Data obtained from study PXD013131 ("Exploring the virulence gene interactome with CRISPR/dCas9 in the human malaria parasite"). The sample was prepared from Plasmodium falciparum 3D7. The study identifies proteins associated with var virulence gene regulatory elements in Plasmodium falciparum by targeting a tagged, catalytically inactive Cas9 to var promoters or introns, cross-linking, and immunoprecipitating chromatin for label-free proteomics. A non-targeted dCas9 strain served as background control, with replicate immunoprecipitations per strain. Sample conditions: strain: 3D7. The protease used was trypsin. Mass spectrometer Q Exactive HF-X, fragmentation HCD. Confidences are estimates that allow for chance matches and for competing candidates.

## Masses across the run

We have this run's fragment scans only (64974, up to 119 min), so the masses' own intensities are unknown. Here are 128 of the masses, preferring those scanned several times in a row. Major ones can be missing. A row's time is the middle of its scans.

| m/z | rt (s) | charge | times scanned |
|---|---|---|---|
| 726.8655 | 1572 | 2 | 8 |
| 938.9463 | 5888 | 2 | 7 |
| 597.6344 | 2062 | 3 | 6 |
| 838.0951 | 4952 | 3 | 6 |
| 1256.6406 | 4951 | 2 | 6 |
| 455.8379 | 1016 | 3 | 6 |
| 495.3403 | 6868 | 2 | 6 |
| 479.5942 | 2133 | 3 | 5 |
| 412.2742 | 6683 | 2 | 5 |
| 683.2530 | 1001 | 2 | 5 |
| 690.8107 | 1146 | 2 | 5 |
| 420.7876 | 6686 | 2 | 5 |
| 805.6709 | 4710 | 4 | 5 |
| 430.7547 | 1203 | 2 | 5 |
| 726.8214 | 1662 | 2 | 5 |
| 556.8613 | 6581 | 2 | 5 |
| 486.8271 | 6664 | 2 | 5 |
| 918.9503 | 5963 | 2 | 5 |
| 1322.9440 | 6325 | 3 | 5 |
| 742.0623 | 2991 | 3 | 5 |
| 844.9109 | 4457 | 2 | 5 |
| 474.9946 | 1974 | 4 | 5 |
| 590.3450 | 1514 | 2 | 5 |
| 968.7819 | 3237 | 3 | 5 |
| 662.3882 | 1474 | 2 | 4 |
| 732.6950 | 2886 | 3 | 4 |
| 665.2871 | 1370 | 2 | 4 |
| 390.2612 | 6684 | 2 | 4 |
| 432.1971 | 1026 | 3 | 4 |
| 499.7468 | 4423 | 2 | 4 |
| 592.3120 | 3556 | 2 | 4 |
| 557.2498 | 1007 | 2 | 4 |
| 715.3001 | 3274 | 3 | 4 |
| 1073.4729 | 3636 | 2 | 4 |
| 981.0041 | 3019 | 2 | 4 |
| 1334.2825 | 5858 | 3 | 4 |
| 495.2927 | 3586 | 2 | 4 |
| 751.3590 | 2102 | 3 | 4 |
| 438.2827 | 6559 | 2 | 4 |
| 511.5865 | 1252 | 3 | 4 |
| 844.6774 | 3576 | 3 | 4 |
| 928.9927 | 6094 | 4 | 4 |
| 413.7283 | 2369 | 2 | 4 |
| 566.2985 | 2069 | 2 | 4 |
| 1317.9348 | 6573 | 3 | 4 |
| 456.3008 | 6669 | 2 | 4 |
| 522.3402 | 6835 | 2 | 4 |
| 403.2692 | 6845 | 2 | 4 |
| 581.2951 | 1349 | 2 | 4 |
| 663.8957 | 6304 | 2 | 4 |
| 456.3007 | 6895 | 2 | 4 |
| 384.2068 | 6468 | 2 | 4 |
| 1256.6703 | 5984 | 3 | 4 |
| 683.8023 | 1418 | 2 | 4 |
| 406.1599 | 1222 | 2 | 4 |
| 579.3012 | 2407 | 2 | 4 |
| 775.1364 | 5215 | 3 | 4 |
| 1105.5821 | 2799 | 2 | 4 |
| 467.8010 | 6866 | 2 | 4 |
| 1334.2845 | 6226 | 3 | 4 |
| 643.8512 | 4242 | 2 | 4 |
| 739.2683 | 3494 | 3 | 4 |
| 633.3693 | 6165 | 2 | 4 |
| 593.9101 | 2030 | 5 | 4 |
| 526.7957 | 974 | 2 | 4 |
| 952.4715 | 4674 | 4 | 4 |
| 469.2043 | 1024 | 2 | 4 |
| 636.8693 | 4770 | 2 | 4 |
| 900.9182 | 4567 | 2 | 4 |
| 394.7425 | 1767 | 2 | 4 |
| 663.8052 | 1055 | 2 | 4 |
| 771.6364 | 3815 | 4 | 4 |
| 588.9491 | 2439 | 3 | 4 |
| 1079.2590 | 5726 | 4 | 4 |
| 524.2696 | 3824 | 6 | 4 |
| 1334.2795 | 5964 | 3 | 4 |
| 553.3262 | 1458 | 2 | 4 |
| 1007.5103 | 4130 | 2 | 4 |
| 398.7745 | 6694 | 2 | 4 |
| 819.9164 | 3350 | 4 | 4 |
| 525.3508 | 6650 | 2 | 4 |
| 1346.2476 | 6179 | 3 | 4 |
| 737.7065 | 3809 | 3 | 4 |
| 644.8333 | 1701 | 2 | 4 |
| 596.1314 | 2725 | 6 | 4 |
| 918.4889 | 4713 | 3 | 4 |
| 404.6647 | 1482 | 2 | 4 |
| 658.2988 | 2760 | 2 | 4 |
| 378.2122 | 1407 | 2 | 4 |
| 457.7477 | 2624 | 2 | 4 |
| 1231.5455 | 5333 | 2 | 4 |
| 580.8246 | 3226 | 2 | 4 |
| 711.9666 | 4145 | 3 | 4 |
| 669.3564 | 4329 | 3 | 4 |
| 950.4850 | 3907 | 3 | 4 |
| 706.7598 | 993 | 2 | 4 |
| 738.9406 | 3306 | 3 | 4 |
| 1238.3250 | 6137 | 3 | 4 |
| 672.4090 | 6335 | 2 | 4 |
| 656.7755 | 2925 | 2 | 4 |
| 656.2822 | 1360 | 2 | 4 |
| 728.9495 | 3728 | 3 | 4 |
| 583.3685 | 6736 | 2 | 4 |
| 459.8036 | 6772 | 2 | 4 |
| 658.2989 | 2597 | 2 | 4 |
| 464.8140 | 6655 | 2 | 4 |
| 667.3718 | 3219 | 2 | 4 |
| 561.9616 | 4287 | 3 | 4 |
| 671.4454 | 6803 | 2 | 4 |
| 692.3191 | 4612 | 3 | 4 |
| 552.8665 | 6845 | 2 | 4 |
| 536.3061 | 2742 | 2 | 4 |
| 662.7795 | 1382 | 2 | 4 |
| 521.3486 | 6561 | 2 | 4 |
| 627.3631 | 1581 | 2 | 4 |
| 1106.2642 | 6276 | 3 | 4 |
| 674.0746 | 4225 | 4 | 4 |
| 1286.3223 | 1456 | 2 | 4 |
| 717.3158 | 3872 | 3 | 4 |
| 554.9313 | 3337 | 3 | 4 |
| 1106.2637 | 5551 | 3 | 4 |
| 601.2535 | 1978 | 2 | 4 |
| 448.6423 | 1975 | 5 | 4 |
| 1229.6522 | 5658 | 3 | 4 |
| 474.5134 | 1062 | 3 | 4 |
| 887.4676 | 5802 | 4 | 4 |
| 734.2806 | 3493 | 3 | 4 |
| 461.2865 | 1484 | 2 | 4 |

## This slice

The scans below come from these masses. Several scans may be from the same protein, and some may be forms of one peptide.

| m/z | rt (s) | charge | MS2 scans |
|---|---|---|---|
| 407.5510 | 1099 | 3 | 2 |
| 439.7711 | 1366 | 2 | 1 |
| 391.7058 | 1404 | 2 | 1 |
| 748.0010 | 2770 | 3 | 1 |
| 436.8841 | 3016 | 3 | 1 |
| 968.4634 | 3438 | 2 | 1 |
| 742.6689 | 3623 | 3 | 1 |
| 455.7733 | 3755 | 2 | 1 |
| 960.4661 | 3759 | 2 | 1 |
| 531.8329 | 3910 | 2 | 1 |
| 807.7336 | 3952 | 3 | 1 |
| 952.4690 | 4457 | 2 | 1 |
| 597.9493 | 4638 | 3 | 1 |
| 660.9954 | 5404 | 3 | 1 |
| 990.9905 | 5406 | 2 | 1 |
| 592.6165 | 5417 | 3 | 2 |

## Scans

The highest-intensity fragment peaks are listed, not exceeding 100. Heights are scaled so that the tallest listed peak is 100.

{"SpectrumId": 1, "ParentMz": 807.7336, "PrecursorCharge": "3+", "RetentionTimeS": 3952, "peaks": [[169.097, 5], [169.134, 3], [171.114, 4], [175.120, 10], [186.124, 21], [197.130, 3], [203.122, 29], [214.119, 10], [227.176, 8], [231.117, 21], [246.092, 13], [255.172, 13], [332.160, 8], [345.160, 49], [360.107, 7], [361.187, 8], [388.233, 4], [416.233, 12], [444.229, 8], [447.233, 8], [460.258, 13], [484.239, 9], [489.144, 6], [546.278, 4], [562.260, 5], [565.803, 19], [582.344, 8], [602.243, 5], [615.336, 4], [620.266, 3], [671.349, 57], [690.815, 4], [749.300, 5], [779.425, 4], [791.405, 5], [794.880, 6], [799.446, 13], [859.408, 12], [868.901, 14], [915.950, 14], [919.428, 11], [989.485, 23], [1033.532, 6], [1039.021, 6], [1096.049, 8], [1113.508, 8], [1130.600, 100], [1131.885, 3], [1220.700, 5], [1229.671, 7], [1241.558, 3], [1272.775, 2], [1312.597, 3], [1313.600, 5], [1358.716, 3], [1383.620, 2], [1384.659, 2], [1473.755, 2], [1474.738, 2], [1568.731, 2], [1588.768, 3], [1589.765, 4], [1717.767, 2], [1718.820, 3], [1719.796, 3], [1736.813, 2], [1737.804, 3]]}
Candidate peptides:
1) VMNVFLEDDEVPYAKPGENVR, 0.99
From: Translation elongation factor EF-1, subunit alpha, putative (PF3D7_1123400, Q8IIC9)
Ion assignments:
m/z 169.13: VP-CO internal
m/z 175.12: y1
m/z 186.12: NV-CO internal
m/z 197.13: VP internal
m/z 203.12: a2
m/z 214.12: NV internal
m/z 231.12: b2
m/z 246.09: MN internal
m/z 332.16: PYA internal
m/z 345.16: b3
m/z 360.11: EDD internal
m/z 361.19: NVF internal
m/z 388.23: y3
m/z 416.23: a4
m/z 444.23: b4
m/z 460.26: PYAK internal
m/z 565.80: y10 2+
m/z 615.34: y11 2+
m/z 671.35: y6
m/z 794.88: y14 2+
m/z 799.45: y7
m/z 859.41: y15 2+
m/z 915.95: y16 2+
m/z 989.49: y17 2+
m/z 1039.02: y18 2+
m/z 1096.05: y19 2+
m/z 1130.60: y10
m/z 1229.67: y11
m/z 1358.72: y12
m/z 1588.77: y14
m/z 1589.77: y14 M+1

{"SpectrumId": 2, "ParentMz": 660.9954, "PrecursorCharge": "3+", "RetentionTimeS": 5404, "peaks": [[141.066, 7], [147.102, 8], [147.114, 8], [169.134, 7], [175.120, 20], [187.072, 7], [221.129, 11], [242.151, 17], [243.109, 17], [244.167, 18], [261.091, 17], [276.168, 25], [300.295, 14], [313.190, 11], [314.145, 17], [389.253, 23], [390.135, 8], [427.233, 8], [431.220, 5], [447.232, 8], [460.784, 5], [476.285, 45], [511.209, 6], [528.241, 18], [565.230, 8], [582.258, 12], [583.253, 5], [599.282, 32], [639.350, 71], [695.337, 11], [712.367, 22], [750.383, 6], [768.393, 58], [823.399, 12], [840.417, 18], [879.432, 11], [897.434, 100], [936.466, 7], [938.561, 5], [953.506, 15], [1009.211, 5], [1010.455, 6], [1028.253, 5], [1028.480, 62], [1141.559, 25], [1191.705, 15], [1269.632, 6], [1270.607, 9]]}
Candidate peptides:
1) ADVNQAIQIMEEYSITR, 0.99
From: Replication factor C subunit 1 (PF3D7_0219600, O96271)
Ion assignments:
m/z 175.12: y1
m/z 187.07: b2
m/z 242.15: IQ internal
m/z 243.11: NQ internal
m/z 261.09: ME internal
m/z 276.17: y2
m/z 313.19: QAI internal
m/z 314.15: NQA internal
m/z 389.25: y3
m/z 390.14: MEE internal
m/z 427.23: NQAI internal
m/z 476.29: y4
m/z 528.24: b5
m/z 582.26: b6-NH3
m/z 599.28: b6
m/z 639.35: y5
m/z 695.34: b7-NH3
m/z 712.37: b7
m/z 750.38: y6-H2O
m/z 768.39: y6
m/z 823.40: b8-NH3
m/z 840.42: b8
m/z 879.43: y7-H2O
m/z 897.43: y7
m/z 953.51: b9
m/z 1028.48: y8
m/z 1141.56: y9
m/z 1269.63: y10

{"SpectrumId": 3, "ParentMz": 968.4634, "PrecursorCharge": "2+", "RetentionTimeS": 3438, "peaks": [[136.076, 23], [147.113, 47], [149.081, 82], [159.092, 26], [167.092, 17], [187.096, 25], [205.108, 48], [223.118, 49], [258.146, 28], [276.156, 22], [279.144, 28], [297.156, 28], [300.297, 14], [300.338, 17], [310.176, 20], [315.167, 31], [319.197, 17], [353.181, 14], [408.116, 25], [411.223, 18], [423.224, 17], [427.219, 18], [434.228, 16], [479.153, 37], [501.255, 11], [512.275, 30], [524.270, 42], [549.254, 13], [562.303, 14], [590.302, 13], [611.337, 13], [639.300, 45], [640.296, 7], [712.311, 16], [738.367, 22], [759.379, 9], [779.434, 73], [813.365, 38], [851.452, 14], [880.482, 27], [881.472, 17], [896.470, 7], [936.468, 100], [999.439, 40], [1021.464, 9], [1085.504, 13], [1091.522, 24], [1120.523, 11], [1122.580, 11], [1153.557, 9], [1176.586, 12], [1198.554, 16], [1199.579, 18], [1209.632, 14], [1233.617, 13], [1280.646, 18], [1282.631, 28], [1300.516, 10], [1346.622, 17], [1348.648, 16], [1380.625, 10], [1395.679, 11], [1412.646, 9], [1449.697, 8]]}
Candidate peptides:
1) KSM(ox)NIM(ox)NSFLVDTFEK, 0.99
From: Histone H2B (PF3D7_1105100, Q8IIV1)
Ion assignments:
m/z 147.11: y1
m/z 258.15: y2-H2O
m/z 276.16: y2
m/z 423.22: y3
m/z 524.27: y4
m/z 562.30: a5
m/z 590.30: b5
m/z 639.30: y5
m/z 738.37: y6
m/z 851.45: y7
m/z 936.47: p-CH4SO 2+
m/z 1198.55: b10
m/z 1199.58: y10
m/z 1282.63: y11-CH4SO
m/z 1346.62: y11
m/z 1348.65: b12-CH4SO
m/z 1412.65: b12
m/z 1449.70: b13-CH4SO

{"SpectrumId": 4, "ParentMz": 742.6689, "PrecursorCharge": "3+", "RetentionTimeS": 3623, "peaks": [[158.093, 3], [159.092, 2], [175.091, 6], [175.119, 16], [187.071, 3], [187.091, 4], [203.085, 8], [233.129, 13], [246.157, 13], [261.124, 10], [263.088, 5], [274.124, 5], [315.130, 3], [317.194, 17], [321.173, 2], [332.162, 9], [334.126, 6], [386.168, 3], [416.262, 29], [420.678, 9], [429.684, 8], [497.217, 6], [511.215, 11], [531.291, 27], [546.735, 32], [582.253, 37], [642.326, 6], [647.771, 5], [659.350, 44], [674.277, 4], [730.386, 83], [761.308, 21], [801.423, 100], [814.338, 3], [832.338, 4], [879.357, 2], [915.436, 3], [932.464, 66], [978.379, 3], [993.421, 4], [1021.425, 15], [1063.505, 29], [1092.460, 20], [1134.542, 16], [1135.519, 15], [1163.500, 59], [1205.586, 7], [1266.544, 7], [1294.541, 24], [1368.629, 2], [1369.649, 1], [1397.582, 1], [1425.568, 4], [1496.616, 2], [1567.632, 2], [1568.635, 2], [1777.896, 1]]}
Candidate peptides:
1) ADRDESSPYAAMMAAQDVAAR, 0.99
From: 40S ribosomal protein S11 (PF3D7_0516200, A0A5K1K925)
Ion assignments:
m/z 158.09: y1-NH3
m/z 175.09: AM-CO internal
m/z 175.12: y1
m/z 187.07: b2
m/z 203.09: AM internal
m/z 233.13: PY-CO internal
m/z 246.16: y2
m/z 261.12: PY internal
m/z 263.09: MM internal
m/z 274.12: AAM internal
m/z 315.13: AQD internal
m/z 317.19: y3
m/z 321.17: y6-H2O 2+
m/z 332.16: PYA internal
m/z 334.13: AMM internal
m/z 386.17: AAQD internal
m/z 416.26: y4
m/z 420.68: b8-H2O 2+
m/z 429.68: b8 2+
m/z 511.22: b9 2+
m/z 531.29: y5
m/z 546.74: b10 2+
m/z 582.25: b11 2+
m/z 642.33: y6-NH3
m/z 647.77: b12 2+
m/z 659.35: y6
m/z 674.28: b6
m/z 730.39: y7
m/z 761.31: b7
m/z 801.42: y8
m/z 915.44: y9-NH3
m/z 932.46: y9
m/z 1021.43: b9
m/z 1063.51: y10
m/z 1092.46: b10
m/z 1134.54: y11
m/z 1163.50: b11
m/z 1205.59: y12
m/z 1266.54: a12
m/z 1294.54: b12
m/z 1397.58: a13
m/z 1425.57: b13
m/z 1496.62: b14

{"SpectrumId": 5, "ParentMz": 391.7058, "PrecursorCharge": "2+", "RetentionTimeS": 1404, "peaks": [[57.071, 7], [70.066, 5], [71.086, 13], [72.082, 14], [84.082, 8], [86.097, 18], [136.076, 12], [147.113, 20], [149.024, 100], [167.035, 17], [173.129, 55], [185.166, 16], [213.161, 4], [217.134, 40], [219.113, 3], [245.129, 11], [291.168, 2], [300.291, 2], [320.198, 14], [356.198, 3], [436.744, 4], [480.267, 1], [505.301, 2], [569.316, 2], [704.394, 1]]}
Candidate peptides:
1) YNITGSK, 0.30
2) something else, 0.70
From: Serine hydroxymethyltransferase (SHMT, Q8I566), if the peptide is right
Ion assignments:
m/z 84.08: K-NH3 immonium
m/z 86.10: L/I immonium
m/z 136.08: Y immonium
m/z 147.11: y1
m/z 291.17: y3
m/z 505.30: y5

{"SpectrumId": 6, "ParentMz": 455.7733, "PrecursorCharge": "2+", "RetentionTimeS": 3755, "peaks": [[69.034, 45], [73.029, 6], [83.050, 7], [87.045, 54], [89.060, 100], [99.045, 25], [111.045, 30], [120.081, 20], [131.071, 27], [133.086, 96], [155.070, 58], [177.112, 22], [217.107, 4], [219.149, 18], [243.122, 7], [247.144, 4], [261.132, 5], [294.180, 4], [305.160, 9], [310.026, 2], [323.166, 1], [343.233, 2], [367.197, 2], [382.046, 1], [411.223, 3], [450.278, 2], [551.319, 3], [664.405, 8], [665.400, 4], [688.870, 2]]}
Candidate peptides:
1) FVITGVFK, 0.90
From: Replication factor C subunit 1 (PF3D7_0219600, O96271)
Ion assignments:
m/z 120.08: F immonium
m/z 219.15: a2
m/z 247.14: b2
m/z 294.18: y2
m/z 450.28: y4
m/z 551.32: y5
m/z 664.41: y6

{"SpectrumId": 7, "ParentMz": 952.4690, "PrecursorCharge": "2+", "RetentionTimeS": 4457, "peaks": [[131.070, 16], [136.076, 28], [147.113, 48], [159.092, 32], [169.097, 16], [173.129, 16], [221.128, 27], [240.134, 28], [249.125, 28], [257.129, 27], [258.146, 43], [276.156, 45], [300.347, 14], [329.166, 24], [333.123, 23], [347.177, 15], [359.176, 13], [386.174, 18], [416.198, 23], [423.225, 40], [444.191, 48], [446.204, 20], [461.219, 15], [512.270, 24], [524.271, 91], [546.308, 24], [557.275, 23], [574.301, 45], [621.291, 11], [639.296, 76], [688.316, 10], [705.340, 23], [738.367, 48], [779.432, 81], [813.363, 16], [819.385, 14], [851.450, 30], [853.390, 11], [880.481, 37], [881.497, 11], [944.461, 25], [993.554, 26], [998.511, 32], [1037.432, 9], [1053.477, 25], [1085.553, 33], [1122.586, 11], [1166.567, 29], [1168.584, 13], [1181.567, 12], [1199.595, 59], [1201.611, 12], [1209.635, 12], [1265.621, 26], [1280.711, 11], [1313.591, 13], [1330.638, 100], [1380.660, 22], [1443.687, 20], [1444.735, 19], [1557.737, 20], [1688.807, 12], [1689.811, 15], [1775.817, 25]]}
Against scan 3, this peptide measures about 31.99 Da lighter. Shared peaks include scan 3's y1, y2, y3, y4, y5, y6, y7 and y10. Moved by the same mass: scan 3's b10 to 1166.57, b12 to 1380.66.
Candidate peptides:
1) KSMNIMNSFLVDTFEK, 0.99
From: Histone H2B (PF3D7_1105100, Q8IIV1)
Ion assignments:
m/z 147.11: y1
m/z 221.13: TF-CO internal
m/z 249.13: TF internal
m/z 258.15: y2-H2O
m/z 276.16: y2
m/z 329.17: b3-H2O
m/z 333.12: SMN internal
m/z 347.18: b3
m/z 359.18: MNI internal
m/z 423.23: y3
m/z 444.19: b4-NH3
m/z 446.20: SMNI internal
m/z 461.22: b4
m/z 524.27: y4
m/z 546.31: a5
m/z 557.28: b5-NH3
m/z 574.30: b5
m/z 621.29: y5-H2O
m/z 639.30: y5
m/z 688.32: b6-NH3
m/z 705.34: b6
m/z 738.37: y6
m/z 819.39: b7
m/z 851.45: y7
m/z 998.51: y8
m/z 1053.48: b9
m/z 1085.55: y9
m/z 1166.57: b10
m/z 1181.57: y10-H2O
m/z 1199.60: y10
m/z 1265.62: b11
m/z 1313.59: y11-NH3
m/z 1330.64: y11
m/z 1380.66: b12
m/z 1557.74: y13
m/z 1688.81: y14
m/z 1689.81: y14 M+1
m/z 1775.82: y15

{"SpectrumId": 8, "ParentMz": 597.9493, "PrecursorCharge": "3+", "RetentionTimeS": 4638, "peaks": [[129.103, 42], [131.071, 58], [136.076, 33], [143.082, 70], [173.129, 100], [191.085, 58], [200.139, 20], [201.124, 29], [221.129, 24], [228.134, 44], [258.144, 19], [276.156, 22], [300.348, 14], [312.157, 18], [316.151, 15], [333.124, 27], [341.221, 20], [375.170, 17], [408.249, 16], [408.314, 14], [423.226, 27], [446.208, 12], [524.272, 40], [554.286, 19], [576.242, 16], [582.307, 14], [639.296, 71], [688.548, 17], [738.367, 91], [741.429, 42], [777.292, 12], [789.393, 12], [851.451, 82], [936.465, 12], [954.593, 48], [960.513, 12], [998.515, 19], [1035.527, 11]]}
Compared with scan 3, this peptide measures about 144.09 Da lighter. The peaks in common include scan 3's y2, y3, y4, y5, y6 and y7. Moved by the same mass: that scan's b5 to 446.21 (b4 here).
Candidate peptides:
1) SMNIM(ox)NSFLVDTFEK, 0.99
From: Histone H2B (PF3D7_1105100, Q8IIV1)
Ion assignments:
m/z 129.10: y1-H2O
m/z 191.09: a2
m/z 258.14: y2-H2O
m/z 276.16: y2
m/z 316.15: VDT internal
m/z 333.12: b3
m/z 375.17: NIM(ox) internal
m/z 423.23: y3
m/z 446.21: b4
m/z 524.27: y4
m/z 639.30: y5
m/z 738.37: y6
m/z 777.29: b7-NH3
m/z 851.45: y7
m/z 998.52: y8

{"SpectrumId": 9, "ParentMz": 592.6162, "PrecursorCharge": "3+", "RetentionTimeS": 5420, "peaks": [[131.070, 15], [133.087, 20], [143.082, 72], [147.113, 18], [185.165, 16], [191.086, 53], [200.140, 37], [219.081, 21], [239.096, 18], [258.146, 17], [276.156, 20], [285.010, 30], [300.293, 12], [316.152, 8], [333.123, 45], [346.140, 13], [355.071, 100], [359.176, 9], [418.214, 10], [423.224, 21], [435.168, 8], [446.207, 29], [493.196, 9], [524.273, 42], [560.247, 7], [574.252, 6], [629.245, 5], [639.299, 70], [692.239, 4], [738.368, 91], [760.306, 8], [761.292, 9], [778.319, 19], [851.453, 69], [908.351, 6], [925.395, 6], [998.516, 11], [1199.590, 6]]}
Against scan 8, this peptide measures about 16.00 Da lighter. Recurring here: scan 8's b4, y2, y3, y4, y5, y6, y7 and y8.
Candidate peptides:
1) SMNIMNSFLVDTFEK, 0.99
From: Histone H2B (PF3D7_1105100, Q8IIV1)
Ion assignments:
m/z 147.11: y1
m/z 191.09: a2
m/z 219.08: b2
m/z 258.15: y2-H2O
m/z 276.16: y2
m/z 316.15: VDT internal
m/z 333.12: b3
m/z 359.18: MNI internal
m/z 418.21: a4
m/z 423.22: y3
m/z 446.21: b4
m/z 493.20: DTFE internal
m/z 524.27: y4
m/z 639.30: y5
m/z 738.37: y6
m/z 760.31: b7-H2O
m/z 761.29: b7-NH3
m/z 778.32: b7
m/z 851.45: y7
m/z 925.40: b8
m/z 998.52: y8
m/z 1199.59: y10

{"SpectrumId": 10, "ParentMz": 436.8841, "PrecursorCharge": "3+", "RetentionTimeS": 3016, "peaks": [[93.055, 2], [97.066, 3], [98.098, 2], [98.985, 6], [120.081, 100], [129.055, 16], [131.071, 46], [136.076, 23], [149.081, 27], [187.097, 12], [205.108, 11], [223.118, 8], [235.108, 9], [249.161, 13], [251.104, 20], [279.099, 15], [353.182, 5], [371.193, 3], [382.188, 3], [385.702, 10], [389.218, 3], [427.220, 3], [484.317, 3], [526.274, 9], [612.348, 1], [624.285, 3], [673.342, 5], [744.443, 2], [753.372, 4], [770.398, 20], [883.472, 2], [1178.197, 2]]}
Candidate peptides:
1) FDYLPFHNQK, 0.99
From: Replication factor C subunit 1 (PF3D7_0219600, O96271)
Ion assignments:
m/z 120.08: F immonium
m/z 136.08: Y immonium
m/z 235.11: a2
m/z 251.10: DY-CO internal
m/z 279.10: DY internal
m/z 382.19: PFH internal
m/z 385.70: y6 2+
m/z 389.22: y3
m/z 526.27: y4
m/z 673.34: y5
m/z 753.37: y6-NH3
m/z 770.40: y6
m/z 883.47: y7

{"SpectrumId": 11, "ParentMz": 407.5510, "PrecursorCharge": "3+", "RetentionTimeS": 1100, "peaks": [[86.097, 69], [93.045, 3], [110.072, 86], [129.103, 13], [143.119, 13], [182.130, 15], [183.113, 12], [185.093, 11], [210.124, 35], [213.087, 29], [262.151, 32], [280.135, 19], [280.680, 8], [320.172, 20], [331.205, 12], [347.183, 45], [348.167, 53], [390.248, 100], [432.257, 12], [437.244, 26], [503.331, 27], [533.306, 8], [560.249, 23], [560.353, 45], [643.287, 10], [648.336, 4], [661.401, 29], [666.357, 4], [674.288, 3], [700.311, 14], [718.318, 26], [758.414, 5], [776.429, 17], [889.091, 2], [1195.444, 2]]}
Candidate peptides:
1) (pyro)-QVHPDTGISRK, 0.99
From: Histone H2B (PF3D7_1105100, Q8IIV1)
Ion assignments:
m/z 86.10: L/I immonium
m/z 110.07: H immonium
m/z 129.10: y1-H2O
m/z 183.11: a2
m/z 185.09: PD-CO internal
m/z 213.09: PD internal
m/z 280.68: y5 2+
m/z 320.17: a3
m/z 331.21: y6 2+
m/z 348.17: b3
m/z 390.25: y3
m/z 437.24: y8 2+
m/z 503.33: y4
m/z 560.25: b5
m/z 560.35: y5
m/z 643.29: b6-H2O
m/z 661.40: y6
m/z 700.31: b7-H2O
m/z 718.32: b7
m/z 758.41: y7-H2O
m/z 776.43: y7

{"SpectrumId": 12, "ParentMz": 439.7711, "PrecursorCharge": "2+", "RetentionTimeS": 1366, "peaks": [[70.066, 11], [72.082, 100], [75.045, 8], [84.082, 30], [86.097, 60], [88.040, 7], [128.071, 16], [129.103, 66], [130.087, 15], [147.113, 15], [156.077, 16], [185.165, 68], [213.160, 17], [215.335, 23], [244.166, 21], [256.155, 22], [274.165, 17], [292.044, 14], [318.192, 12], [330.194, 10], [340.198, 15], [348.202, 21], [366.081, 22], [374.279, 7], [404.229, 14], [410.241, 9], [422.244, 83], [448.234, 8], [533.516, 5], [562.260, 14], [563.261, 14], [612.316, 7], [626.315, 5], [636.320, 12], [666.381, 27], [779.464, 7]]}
Candidate peptides:
1) VIYEVKK, 0.90
From: 3-methyl-2-oxobutanoate dehydrogenase (2-methylpropanoyl-transferring) (PF3D7_0504600, Q8I0X1)
Ion assignments:
m/z 72.08: V immonium
m/z 84.08: K-NH3 immonium
m/z 86.10: L/I immonium
m/z 129.10: y1-H2O
m/z 130.09: y1-NH3
m/z 147.11: y1
m/z 185.17: a2
m/z 213.16: b2
m/z 374.28: y3
m/z 666.38: y5
m/z 779.46: y6

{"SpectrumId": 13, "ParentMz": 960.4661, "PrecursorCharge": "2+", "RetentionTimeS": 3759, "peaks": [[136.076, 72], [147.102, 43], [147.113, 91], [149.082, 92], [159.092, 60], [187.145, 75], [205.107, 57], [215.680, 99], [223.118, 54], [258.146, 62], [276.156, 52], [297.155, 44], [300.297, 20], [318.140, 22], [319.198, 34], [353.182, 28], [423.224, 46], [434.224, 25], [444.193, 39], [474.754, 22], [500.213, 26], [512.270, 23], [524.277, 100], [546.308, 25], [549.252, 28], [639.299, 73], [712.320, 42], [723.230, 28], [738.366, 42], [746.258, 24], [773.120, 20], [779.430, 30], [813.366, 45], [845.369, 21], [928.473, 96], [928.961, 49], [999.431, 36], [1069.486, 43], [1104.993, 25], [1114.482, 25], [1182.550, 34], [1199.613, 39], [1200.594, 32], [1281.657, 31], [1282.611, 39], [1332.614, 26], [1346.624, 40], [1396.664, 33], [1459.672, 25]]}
Against scan 3, this peptide measures about 15.99 Da lighter. Shared peaks include scan 3's y1, y2, y3, y4, y5, y6 and y11. Moved by the same mass: scan 3's b10 to 1182.55, b12 to 1396.66.
Candidate peptides:
1) KSMNIM(ox)NSFLVDTFEK, 0.98
From: Histone H2B (PF3D7_1105100, Q8IIV1)
Ion assignments:
m/z 147.11: y1
m/z 258.15: y2-H2O
m/z 276.16: y2
m/z 423.22: y3
m/z 444.19: b4-NH3
m/z 524.28: y4
m/z 639.30: y5
m/z 738.37: y6
m/z 928.47: p-CH4SO 2+
m/z 1069.49: b9
m/z 1182.55: b10
m/z 1199.61: y10
m/z 1281.66: b11
m/z 1346.62: y11
m/z 1396.66: b12

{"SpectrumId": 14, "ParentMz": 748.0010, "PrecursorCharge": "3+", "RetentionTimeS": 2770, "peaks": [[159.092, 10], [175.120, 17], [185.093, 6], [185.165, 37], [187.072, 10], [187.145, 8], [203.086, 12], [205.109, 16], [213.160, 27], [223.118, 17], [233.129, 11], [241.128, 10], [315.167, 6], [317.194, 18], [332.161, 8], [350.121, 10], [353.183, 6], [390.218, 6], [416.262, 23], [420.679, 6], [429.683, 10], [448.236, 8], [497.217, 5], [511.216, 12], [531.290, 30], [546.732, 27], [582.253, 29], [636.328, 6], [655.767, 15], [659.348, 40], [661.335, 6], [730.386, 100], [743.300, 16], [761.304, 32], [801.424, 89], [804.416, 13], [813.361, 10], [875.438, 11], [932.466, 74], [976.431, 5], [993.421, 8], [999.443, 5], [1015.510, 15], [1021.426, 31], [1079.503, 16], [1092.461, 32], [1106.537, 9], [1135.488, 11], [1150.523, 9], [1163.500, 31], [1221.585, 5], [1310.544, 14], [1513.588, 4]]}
Against scan 4, the neutral mass is about 16.00 Da heavier. The peaks in common include that scan's y1, y3, y4, y5, y6, y7, y8 and y9. Moved by the same mass, divided by the ion's charge: scan 4's b12 to 1310.54, b12 2+ to 655.77, y10 to 1079.50, y12 to 1221.59.
Candidate peptides:
1) ADRDESSPYAAM(ox)MAAQDVAAR, 0.99
From: 40S ribosomal protein S11 (PF3D7_0516200, A0A5K1K925)
Ion assignments:
m/z 175.12: y1
m/z 185.09: SP internal
m/z 187.07: b2
m/z 203.09: MA internal
m/z 317.19: y3
m/z 332.16: PYA internal
m/z 350.12: AM(ox)M internal
m/z 416.26: y4
m/z 420.68: b8-H2O 2+
m/z 429.68: b8 2+
m/z 511.22: b9 2+
m/z 531.29: y5
m/z 546.73: b10 2+
m/z 582.25: b11 2+
m/z 655.77: b12 2+
m/z 659.35: y6
m/z 730.39: y7
m/z 743.30: b7-H2O
m/z 761.30: b7
m/z 801.42: y8
m/z 932.47: y9
m/z 1021.43: b9
m/z 1079.50: y10
m/z 1092.46: b10
m/z 1163.50: b11
m/z 1221.59: y12
m/z 1310.54: b12

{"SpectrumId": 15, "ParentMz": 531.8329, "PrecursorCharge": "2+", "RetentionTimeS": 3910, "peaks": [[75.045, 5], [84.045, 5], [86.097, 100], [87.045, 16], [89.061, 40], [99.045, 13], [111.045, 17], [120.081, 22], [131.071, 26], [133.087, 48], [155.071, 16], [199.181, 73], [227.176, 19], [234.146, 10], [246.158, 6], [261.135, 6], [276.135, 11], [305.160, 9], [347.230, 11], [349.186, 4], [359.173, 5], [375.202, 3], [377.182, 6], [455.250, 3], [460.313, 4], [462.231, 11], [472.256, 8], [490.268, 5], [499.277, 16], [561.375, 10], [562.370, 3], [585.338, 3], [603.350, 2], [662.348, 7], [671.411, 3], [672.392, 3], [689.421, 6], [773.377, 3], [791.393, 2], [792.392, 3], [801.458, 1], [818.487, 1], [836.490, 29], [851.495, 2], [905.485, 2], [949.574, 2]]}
Candidate peptides:
1) LIFQTIISK, 0.99
From: 26S protease regulatory subunit 6B, putative (PF3D7_0413600, Q8I1V1)
Ion assignments:
m/z 84.05: Q-NH3 immonium
m/z 86.10: L/I immonium
m/z 120.08: F immonium
m/z 199.18: a2
m/z 227.18: b2
m/z 234.15: y2
m/z 276.14: FQ internal
m/z 347.23: y3
m/z 359.17: FQT-H2O internal
m/z 377.18: FQT internal
m/z 460.31: y4
m/z 490.27: IFQT internal
m/z 585.34: b5-H2O
m/z 603.35: b5
m/z 671.41: y6-H2O
m/z 672.39: y6-NH3
m/z 689.42: y6
m/z 818.49: y7-H2O
m/z 836.49: y7
m/z 949.57: y8

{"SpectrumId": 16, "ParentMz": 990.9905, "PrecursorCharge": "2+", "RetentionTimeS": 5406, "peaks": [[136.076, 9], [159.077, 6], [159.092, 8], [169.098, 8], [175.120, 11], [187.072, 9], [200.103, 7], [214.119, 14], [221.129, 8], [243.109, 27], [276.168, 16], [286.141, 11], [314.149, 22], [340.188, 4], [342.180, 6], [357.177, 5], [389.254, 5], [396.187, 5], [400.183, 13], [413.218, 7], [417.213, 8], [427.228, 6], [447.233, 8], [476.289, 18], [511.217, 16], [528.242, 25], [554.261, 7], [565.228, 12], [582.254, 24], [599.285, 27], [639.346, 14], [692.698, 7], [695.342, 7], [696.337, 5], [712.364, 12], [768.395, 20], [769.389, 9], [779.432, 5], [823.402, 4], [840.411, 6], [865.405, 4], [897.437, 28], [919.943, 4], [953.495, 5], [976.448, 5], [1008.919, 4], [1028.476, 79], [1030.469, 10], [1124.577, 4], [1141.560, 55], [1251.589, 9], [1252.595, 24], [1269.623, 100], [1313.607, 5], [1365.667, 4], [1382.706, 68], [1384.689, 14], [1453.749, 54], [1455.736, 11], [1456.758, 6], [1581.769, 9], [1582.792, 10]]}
Same neutral mass as scan 2, in a different charge state and at about the same time. Recurring here: that scan's y3, y4, y5, y6, y7, y8, y9 and y10.
Candidate peptides:
1) ADVNQAIQIMEEYSITR, 0.99
From: Replication factor C subunit 1 (PF3D7_0219600, O96271)
Ion assignments:
m/z 136.08: Y immonium
m/z 159.08: a2
m/z 175.12: y1
m/z 187.07: b2
m/z 200.10: QA internal
m/z 214.12: VN internal
m/z 243.11: NQ internal
m/z 276.17: y2
m/z 286.14: b3
m/z 314.15: NQA internal
m/z 342.18: VNQ internal
m/z 389.25: y3
m/z 400.18: b4
m/z 413.22: VNQA internal
m/z 427.23: NQAI internal
m/z 476.29: y4
m/z 511.22: b5-NH3
m/z 528.24: b5
m/z 582.25: b6-NH3
m/z 599.29: b6
m/z 639.35: y5
m/z 695.34: b7-NH3
m/z 712.36: b7
m/z 768.40: y6
m/z 823.40: b8-NH3
m/z 840.41: b8
m/z 897.44: y7
m/z 953.50: b9
m/z 1028.48: y8
m/z 1141.56: y9
m/z 1251.59: y10-H2O
m/z 1252.60: y10-NH3
m/z 1269.62: y10
m/z 1365.67: y11-NH3
m/z 1382.71: y11
m/z 1453.75: y12

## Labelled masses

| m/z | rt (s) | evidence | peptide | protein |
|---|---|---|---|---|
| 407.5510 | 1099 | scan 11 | (pyro)-QVHPDTGISRK | Histone H2B (Q8IIV1) |
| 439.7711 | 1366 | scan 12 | VIYEVKK | 3-methyl-2-oxobutanoate dehydrogenase (2-methylpropanoyl-transferring) (Q8I0X1) |
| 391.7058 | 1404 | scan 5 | YNITGSK (only a guess) | SHMT, if the peptide is right |
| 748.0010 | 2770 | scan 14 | ADRDESSPYAAM(ox)MAAQDVAAR | 40S ribosomal protein S11 (A0A5K1K925) |
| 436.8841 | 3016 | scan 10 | FDYLPFHNQK | Replication factor C subunit 1 (O96271) |
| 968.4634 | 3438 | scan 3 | KSM(ox)NIM(ox)NSFLVDTFEK | Histone H2B (Q8IIV1) |
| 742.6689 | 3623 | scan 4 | ADRDESSPYAAMMAAQDVAAR | 40S ribosomal protein S11 (A0A5K1K925) |
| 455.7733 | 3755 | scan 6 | FVITGVFK | Replication factor C subunit 1 (O96271) |
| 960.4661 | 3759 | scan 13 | KSMNIM(ox)NSFLVDTFEK | Histone H2B (Q8IIV1) |
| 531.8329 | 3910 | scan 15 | LIFQTIISK | 26S protease regulatory subunit 6B, putative (Q8I1V1) |
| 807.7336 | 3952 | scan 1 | VMNVFLEDDEVPYAKPGENVR | Translation elongation factor EF-1, subunit alpha, putative (Q8IIC9) |
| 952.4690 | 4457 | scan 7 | KSMNIMNSFLVDTFEK | Histone H2B (Q8IIV1) |
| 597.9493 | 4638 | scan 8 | SMNIM(ox)NSFLVDTFEK | Histone H2B (Q8IIV1) |
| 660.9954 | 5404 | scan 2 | ADVNQAIQIMEEYSITR | Replication factor C subunit 1 (O96271) |
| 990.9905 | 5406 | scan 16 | ADVNQAIQIMEEYSITR | Replication factor C subunit 1 (O96271) |
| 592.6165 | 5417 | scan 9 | SMNIMNSFLVDTFEK | Histone H2B (Q8IIV1) |

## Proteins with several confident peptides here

- Scans 2, 6, 10 and 16: 3 peptides of Replication factor C subunit 1 (PF3D7_0219600, O96271). These scans cover residues 208-225 and 776-792 of its 904 residues.
- Scans 3, 7, 8, 9, 11 and 13: 3 peptides of Histone H2B (PF3D7_1105100, Q8IIV1). These scans cover residues 40-65 of its 117 residues.